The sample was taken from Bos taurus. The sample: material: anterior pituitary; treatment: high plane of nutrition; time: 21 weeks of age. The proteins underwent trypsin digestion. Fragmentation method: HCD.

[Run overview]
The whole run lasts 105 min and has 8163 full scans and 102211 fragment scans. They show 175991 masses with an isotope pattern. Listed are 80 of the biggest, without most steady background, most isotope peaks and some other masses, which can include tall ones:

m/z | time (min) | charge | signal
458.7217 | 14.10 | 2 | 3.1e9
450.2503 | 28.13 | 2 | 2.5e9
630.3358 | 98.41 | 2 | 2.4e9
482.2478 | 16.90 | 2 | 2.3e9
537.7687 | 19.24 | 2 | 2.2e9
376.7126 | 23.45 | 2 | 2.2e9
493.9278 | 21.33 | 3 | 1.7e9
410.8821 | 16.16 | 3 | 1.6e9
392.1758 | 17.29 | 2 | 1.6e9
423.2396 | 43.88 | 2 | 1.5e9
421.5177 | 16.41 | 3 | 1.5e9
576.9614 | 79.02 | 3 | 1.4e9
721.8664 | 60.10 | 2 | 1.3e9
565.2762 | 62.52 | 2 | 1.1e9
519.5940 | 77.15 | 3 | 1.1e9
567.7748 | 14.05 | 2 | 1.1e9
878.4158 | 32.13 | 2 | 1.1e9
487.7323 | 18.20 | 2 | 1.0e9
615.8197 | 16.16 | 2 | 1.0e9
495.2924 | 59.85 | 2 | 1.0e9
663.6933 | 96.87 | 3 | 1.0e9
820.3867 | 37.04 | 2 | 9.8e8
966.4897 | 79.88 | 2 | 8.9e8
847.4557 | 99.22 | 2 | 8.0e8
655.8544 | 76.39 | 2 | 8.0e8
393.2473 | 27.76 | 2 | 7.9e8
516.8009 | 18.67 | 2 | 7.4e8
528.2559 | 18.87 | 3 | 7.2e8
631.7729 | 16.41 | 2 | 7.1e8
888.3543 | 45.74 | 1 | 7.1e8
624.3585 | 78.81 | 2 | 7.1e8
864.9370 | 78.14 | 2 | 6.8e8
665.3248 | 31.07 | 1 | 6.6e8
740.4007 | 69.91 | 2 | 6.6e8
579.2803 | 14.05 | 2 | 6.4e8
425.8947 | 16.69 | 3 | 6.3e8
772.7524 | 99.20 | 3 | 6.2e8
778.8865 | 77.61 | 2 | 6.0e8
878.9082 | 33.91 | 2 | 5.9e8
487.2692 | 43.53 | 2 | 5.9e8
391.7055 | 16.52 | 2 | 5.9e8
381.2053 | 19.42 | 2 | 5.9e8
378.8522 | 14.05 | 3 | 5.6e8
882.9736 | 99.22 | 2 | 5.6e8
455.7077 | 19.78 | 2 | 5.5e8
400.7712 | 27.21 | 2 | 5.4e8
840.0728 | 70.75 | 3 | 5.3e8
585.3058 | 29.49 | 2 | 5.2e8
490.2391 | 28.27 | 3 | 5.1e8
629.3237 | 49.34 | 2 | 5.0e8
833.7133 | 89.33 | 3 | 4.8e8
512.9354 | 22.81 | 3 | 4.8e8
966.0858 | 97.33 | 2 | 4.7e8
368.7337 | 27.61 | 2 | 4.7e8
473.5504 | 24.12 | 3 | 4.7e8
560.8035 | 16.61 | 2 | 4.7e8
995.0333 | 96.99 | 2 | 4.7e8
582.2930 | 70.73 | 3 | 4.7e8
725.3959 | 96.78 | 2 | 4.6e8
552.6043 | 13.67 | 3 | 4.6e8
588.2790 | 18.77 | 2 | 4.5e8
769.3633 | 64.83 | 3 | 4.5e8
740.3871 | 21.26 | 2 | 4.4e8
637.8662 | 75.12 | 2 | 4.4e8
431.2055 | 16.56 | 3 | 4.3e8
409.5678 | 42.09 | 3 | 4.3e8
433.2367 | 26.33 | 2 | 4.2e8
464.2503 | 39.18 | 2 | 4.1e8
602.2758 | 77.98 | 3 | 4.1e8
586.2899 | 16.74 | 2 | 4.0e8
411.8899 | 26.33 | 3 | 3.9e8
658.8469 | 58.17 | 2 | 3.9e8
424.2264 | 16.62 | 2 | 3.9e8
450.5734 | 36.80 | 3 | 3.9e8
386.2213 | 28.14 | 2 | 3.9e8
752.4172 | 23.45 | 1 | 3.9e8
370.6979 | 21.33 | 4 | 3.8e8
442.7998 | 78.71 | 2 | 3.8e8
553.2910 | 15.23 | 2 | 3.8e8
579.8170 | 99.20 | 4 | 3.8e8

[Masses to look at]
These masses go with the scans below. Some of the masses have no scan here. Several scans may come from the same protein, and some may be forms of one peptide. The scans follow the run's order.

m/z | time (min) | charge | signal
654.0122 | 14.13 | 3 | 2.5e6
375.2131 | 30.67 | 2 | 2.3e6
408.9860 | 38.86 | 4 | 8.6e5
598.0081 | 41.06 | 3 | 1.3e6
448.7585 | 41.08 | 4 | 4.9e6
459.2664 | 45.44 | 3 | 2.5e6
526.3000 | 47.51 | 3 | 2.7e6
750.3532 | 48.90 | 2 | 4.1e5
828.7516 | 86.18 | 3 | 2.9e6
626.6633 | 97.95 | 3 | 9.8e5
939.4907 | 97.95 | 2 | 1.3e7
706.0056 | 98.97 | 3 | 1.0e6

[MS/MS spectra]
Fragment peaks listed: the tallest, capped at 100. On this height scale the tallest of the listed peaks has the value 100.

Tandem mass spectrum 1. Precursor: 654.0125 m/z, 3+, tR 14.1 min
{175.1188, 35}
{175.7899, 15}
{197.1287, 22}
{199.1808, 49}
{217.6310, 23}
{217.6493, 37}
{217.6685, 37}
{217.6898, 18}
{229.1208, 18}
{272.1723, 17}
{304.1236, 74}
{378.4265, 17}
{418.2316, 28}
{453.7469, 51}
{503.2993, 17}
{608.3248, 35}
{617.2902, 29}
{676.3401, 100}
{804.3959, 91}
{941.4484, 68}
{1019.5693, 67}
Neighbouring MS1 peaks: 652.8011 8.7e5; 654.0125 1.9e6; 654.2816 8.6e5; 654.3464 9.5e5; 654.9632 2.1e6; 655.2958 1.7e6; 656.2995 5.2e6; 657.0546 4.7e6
Labelled peaks: 175.12: y1, 676.34: y6, 804.40: y7, 941.45: y8, 608.32: b5, 418.23: b7^2, 453.75: b8^2, 1019.57: b9
Shortlist: {"RLNSHINALHQGTQTNR": "probable, 90%"}
Source protein: Glucose-6-phosphate 1-dehydrogenase (G6PD, A0AAA9SCJ6)

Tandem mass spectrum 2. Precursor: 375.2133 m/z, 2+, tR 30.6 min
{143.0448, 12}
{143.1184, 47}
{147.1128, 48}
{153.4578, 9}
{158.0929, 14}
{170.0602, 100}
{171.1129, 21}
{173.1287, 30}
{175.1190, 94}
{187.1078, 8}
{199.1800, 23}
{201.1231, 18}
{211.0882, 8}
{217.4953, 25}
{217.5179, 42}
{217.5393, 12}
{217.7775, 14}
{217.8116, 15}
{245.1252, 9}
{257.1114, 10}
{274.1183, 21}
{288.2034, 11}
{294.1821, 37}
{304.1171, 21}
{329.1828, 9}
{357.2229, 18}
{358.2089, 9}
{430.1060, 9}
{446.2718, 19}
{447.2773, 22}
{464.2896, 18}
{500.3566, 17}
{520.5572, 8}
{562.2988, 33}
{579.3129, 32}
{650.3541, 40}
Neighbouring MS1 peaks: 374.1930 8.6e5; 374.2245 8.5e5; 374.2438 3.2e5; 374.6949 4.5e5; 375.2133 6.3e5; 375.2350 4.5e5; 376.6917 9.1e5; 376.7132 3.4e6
Labelled peaks: 147.11: y1, 294.18: y2, 579.31: y5, 650.35: y6, 171.11: b2, 143.12: a2
Shortlist: {"VAGDIFK": "possible, 45%", "anything else": "possible, 55%"}
Source protein: Sodium-dependent phosphate transport protein 2A (SLC34A1, A0A3Q1MQ71), if the peptide is right

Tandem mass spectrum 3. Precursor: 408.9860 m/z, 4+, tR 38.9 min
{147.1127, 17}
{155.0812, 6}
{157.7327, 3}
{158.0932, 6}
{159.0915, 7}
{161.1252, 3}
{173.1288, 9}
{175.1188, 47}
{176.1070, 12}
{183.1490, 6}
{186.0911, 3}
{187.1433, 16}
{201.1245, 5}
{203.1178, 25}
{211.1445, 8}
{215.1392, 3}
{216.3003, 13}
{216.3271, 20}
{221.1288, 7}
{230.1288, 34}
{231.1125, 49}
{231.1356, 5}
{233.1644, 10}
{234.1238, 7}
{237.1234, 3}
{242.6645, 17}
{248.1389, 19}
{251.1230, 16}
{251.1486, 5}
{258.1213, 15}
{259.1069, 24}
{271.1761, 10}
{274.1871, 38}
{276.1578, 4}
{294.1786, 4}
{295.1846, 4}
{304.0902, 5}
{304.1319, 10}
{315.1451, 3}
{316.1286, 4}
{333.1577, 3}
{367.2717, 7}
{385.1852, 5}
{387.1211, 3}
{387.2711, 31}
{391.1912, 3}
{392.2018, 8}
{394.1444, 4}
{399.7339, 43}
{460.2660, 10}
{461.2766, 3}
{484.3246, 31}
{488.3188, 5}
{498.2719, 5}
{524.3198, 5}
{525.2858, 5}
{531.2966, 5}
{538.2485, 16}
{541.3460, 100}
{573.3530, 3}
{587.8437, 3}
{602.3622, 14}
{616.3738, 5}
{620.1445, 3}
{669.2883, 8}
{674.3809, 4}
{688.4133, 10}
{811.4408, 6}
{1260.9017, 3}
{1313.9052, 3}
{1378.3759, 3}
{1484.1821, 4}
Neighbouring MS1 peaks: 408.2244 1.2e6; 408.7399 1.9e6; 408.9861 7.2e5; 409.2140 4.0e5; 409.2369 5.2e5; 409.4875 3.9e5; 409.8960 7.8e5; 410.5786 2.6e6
Labelled peaks: 147.11: y1, 276.16: y2, 674.38: y5, 811.44: y6, 531.30: y8^2, 587.84: y9^2, 233.16: a2
Shortlist: {"IFTPLLHHIEREK": "probable, 90%"}
Source protein: Glucose-6-phosphate 1-dehydrogenase (G6PD, A0AAA9SCJ6)

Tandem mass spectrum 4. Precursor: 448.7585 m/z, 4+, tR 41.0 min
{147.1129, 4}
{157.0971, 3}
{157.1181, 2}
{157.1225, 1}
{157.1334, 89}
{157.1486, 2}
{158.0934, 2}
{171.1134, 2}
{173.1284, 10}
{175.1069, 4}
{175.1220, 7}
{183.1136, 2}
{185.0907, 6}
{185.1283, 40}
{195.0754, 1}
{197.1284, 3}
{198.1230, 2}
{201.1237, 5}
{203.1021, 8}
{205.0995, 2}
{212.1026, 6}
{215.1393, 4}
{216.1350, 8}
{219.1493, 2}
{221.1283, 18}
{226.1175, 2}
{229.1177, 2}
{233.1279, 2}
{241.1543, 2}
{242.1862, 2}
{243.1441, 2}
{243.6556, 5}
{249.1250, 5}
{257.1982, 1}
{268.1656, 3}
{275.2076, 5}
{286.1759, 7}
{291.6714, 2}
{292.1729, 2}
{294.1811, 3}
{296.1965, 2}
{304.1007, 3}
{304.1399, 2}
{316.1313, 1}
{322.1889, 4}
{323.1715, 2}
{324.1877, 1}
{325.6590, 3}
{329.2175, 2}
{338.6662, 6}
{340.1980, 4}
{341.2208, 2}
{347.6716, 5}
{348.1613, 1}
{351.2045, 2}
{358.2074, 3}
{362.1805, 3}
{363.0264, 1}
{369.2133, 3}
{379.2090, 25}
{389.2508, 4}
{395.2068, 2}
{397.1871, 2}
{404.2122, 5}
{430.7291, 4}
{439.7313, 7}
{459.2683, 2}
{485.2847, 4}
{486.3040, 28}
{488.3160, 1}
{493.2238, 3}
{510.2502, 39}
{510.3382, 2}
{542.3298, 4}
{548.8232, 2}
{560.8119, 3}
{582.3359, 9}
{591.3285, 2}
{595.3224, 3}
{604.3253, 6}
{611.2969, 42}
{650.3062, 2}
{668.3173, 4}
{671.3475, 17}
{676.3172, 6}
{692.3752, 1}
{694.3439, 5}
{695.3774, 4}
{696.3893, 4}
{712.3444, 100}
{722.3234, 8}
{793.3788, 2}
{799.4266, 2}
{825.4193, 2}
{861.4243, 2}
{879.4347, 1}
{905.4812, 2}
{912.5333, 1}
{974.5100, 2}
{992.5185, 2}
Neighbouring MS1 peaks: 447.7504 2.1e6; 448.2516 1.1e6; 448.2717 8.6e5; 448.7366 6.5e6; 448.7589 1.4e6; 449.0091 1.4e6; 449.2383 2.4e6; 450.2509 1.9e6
Labelled peaks: 147.11: y1, 275.21: y2, 389.25: y3, 486.30: y4, 243.66: y4^2, 216.14: b2, 329.22: b3, 560.81: b9^2, 604.33: b10^2, 257.20: y2-H2O, 198.12: b2-H2O, 595.32: b10-H2O^2
Shortlist: {"SKLDFLRPYSVPNKK": "probable, 90%"}
Source protein: Proteasome subunit beta type-7 (PSMB7, Q2TBP0)
Likely interfering peptide: ALTTMGFR, 2+, precursor 448.74. Ions: 185.13: b2, 286.18: b3, 322.19: y2, 379.21: y3, 510.25: y4, 611.30: y5, 712.34: y6

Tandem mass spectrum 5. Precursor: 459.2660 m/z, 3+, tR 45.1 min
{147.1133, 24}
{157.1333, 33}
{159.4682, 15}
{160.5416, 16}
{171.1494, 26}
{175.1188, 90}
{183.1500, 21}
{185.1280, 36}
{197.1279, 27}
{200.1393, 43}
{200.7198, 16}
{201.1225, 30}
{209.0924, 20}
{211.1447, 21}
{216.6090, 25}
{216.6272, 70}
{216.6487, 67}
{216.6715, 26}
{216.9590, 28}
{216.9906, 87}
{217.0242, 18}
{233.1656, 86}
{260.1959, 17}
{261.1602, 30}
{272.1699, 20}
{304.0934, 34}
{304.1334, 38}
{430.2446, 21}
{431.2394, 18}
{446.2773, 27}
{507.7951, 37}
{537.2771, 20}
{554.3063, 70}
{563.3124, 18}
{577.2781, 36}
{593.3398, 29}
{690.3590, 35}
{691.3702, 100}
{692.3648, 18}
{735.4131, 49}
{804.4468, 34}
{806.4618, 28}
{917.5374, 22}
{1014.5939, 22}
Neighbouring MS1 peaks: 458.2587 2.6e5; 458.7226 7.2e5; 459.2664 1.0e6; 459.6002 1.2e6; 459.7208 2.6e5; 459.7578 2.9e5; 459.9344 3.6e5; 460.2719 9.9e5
Labelled peaks: 175.12: y1, 554.31: y4, 691.37: y5, 804.45: y6, 917.54: y7, 1014.59: y8, 507.80: y8^2, 261.16: b2, 537.28: y4-NH3, 233.17: a2
Shortlist: {"IFTPLLHHIER": "confident, 99%"}
Source protein: Glucose-6-phosphate 1-dehydrogenase (G6PD, A0AAA9SCJ6)

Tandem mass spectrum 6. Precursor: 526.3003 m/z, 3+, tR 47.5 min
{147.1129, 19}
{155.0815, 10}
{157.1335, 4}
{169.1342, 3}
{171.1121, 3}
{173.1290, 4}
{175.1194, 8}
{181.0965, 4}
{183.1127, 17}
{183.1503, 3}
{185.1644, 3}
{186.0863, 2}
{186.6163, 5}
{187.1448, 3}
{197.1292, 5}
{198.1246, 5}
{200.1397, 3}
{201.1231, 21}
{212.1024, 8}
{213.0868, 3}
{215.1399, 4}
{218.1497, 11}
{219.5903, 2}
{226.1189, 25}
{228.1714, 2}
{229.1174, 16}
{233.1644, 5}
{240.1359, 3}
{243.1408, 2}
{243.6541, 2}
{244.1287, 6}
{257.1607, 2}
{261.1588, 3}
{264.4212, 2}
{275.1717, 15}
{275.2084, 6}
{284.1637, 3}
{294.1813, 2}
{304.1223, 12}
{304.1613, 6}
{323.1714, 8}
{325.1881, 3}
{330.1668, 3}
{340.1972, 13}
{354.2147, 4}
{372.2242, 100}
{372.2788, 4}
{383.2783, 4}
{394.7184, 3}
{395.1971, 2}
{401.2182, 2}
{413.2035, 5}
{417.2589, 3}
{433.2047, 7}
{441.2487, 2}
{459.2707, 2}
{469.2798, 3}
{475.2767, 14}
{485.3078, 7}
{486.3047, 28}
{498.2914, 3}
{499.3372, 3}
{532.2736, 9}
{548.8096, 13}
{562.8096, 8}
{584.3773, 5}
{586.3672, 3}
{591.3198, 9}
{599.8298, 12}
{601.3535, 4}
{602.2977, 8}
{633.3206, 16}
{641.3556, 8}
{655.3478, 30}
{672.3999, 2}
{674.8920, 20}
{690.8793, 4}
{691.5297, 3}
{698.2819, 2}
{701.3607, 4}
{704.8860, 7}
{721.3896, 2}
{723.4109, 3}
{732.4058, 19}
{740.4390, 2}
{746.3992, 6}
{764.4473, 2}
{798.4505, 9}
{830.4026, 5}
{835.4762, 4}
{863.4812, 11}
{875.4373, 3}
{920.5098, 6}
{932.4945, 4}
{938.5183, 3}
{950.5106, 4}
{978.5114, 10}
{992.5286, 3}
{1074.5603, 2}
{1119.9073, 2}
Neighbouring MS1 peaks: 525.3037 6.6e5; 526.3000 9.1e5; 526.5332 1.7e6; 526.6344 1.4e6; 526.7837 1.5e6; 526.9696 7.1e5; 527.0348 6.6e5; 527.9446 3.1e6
Against scan 4, the neutral mass is about 215.13 Da lighter. Recurring here: that scan's y1, y2, y4 and y4^2.
Labelled peaks: 147.11: y1, 275.21: y2, 486.30: y4, 243.65: y4^2, 672.40: y6, 835.48: y7, 601.35: y10^2, 674.89: y11^2, 732.41: y12^2, 229.12: b2, 992.53: b8, 372.22: y3-NH3, 186.62: y3-NH3^2, 469.28: y4-NH3, 723.41: y12-H2O^2, 1074.56: b9-NH3, 201.12: a2, 284.16: int(SVP), 340.20: int(PNK), 417.26: int(FLR)
Shortlist: {"LDFLRPYSVPNKK": "confident, 99%"}
Source protein: Proteasome subunit beta type-7 (PSMB7, Q2TBP0)

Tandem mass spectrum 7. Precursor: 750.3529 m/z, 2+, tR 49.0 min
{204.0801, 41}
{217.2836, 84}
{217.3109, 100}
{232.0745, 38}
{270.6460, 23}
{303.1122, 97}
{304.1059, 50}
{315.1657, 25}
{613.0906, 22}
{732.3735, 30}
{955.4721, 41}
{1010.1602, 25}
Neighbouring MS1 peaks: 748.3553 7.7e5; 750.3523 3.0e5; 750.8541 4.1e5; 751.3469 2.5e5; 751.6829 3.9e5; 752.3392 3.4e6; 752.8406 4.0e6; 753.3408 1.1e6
Labelled peaks: 955.47: y8, 232.07: b2, 303.11: b3, 204.08: a2
Shortlist: {"C(cam)AALEGTIYC(cam)VSR": "probable, 90%"}
Source protein: Kelch repeat and BTB domain containing 11 (KBTBD11, E1BF13)

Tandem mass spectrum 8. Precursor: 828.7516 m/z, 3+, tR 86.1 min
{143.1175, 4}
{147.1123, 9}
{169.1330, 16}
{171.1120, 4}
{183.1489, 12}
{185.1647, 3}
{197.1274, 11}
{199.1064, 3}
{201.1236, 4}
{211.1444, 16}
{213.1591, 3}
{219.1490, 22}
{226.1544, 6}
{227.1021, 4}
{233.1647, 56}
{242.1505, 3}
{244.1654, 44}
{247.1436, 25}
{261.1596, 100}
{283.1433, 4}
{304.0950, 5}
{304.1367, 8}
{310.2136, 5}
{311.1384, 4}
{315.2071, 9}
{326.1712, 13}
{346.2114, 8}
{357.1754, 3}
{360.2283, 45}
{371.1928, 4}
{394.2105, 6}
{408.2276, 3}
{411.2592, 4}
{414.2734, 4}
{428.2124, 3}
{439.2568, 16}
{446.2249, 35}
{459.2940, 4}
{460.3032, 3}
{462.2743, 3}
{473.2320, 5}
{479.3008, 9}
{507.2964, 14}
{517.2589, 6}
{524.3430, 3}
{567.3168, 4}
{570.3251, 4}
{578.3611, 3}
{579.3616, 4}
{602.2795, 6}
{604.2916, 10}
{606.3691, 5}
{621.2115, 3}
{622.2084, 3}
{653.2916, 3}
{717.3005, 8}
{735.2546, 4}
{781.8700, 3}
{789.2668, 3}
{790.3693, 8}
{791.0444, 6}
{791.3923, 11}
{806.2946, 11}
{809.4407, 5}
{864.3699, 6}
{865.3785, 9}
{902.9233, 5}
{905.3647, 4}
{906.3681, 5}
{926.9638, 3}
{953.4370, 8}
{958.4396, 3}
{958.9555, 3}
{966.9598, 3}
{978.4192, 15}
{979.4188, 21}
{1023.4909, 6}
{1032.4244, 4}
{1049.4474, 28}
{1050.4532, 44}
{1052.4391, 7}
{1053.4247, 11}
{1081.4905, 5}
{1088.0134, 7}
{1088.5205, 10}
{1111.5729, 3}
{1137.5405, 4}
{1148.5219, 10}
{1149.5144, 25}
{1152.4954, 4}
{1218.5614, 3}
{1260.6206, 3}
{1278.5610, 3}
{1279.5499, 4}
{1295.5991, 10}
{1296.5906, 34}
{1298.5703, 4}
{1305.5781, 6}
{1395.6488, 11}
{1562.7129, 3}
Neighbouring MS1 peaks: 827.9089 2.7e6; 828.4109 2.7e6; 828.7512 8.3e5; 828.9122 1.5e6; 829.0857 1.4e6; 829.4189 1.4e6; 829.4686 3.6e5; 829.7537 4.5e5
Labelled peaks: 147.11: y1, 446.22: y4, 517.26: y5, 604.29: y6, 790.37: y7, 953.44: y8, 1081.49: y9, 1218.56: y10, 1305.58: y11, 653.29: y11^2, 1562.71: y14, 781.87: y14^2, 902.92: y16^2, 966.96: y17^2, 1023.49: y18^2, 1088.01: y19^2, 1137.54: y20^2, 211.14: b2, 310.21: b3, 439.26: b4, 809.44: b7, 428.21: y4-H2O, 958.44: y17-NH3^2, 183.15: a2, 411.26: a4, 1088.52: y19^2 iso1
Shortlist: {"LPVELQELSGLSHQYWSAPSDK": "confident, 99%"}
Source protein: DNA repair nuclease/redox regulator APEX1 (APEX1, P23196)
Likely interfering peptide: FLVFVANFDENDPK, 2+, precursor 827.90. Ions: 244.17: y2, 261.16: b2, 360.23: b3, 473.23: y4, 507.30: b4, 602.28: y5, 717.30: y6, 864.37: y7, 978.42: y8, 1049.45: y9, 1148.52: y10

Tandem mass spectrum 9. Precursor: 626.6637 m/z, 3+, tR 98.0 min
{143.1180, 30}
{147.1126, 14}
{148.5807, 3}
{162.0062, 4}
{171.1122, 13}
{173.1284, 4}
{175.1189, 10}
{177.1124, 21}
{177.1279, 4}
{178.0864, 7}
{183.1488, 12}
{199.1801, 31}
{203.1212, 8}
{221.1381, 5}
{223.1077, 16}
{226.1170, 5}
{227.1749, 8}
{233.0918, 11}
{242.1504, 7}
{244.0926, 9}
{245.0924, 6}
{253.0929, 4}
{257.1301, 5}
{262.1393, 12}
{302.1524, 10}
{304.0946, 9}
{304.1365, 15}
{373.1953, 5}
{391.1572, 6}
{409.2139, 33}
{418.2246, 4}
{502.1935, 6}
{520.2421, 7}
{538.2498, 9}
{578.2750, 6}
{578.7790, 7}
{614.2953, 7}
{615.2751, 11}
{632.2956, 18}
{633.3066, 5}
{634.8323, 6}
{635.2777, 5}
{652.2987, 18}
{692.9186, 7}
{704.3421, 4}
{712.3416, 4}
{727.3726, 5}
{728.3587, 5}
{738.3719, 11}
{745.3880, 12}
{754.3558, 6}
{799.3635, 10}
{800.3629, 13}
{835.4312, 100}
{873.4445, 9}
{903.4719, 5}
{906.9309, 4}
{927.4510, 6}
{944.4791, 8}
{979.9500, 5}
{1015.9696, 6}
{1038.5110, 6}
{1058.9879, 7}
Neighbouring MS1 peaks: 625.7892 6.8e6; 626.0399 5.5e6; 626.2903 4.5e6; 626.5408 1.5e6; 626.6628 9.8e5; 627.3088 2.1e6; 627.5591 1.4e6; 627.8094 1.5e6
Labelled peaks: 175.12: y1, 409.21: y3, 738.37: y6, 835.43: y7, 418.22: y7^2, 632.30: b6, 745.39: b7, 873.44: b8, 944.48: b9, 502.19: b5-NH3, 614.30: b6-H2O, 615.28: b6-NH3, 727.37: b7-H2O, 728.36: b7-NH3, 927.45: b9-NH3, 391.16: int(GFGE)
Shortlist: {"QGFGELLQAVPLTDSFR": "confident, 99%"}
Source protein: DNA repair nuclease/redox regulator APEX1 (APEX1, P23196)

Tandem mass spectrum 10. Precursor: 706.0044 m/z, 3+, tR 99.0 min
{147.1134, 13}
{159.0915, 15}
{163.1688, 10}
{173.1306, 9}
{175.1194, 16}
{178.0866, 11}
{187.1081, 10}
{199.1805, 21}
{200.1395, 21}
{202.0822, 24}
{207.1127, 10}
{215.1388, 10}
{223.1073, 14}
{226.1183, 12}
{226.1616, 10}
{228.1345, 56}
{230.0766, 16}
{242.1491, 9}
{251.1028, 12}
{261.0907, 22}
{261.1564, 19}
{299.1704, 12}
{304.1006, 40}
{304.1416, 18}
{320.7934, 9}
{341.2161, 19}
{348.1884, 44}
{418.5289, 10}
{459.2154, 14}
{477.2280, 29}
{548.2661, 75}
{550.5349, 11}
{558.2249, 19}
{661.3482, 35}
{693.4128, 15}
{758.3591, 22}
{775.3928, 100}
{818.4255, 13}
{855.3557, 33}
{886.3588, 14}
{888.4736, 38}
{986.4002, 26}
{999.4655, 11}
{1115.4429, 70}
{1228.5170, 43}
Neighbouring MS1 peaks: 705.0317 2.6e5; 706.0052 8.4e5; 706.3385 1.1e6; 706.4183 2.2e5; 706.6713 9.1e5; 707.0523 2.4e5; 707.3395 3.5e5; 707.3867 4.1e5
Labelled peaks: 147.11: y1, 261.16: y2, 348.19: y3, 477.23: y4, 548.27: y5, 661.35: y6, 775.39: y7, 888.47: y8, 230.08: b2, 855.36: b7, 986.40: b8, 1115.44: b9, 558.22: b9^2, 1228.52: b10, 459.22: y4-H2O, 758.36: y7-NH3, 202.08: a2, 200.14: int(LN-CO), 228.13: int(LN), 261.09: int(ME), 299.17: int(NLA), 341.22: int(LLN)
Shortlist: {"NDPDHYLMELLNLAESNK": "confident, 99%"}
Source protein: Deoxyribonuclease TATDN1 (TATDN1, Q148G4)

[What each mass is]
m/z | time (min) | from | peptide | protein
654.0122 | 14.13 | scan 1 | RLNSHINALHQGTQTNR | G6PD
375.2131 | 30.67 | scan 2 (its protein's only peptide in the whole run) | VAGDIFK (only a guess) | SLC34A1, if the peptide is right (rests on one peptide)
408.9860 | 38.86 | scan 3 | IFTPLLHHIEREK | G6PD
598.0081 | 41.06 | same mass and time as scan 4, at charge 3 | SKLDFLRPYSVPNKK | PSMB7
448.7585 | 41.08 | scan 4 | SKLDFLRPYSVPNKK | PSMB7
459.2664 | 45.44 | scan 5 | IFTPLLHHIER | G6PD
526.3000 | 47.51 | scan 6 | LDFLRPYSVPNKK | PSMB7
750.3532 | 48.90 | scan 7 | C(cam)AALEGTIYC(cam)VSR | KBTBD11
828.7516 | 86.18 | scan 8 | LPVELQELSGLSHQYWSAPSDK | APEX1
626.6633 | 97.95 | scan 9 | QGFGELLQAVPLTDSFR | APEX1
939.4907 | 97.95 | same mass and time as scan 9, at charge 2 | QGFGELLQAVPLTDSFR | APEX1
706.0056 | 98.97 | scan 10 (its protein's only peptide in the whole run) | NDPDHYLMELLNLAESNK | TATDN1 (rests on one peptide)

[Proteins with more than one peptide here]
- Scans 1, 3 and 5: 3 peptides of Glucose-6-phosphate 1-dehydrogenase (G6PD, A0AAA9SCJ6). These scans cover residues 190-206 and 534-546 of its 585 residues.
- Scans 4 and 6: 2 peptides of Proteasome subunit beta type-7 (PSMB7, Q2TBP0). These scans cover residues 224-238 of its 277 residues.
- Scans 8 and 9: 2 peptides of DNA repair nuclease/redox regulator APEX1 (APEX1, P23196). These scans cover residues 104-125 and 238-254 of its 318 residues.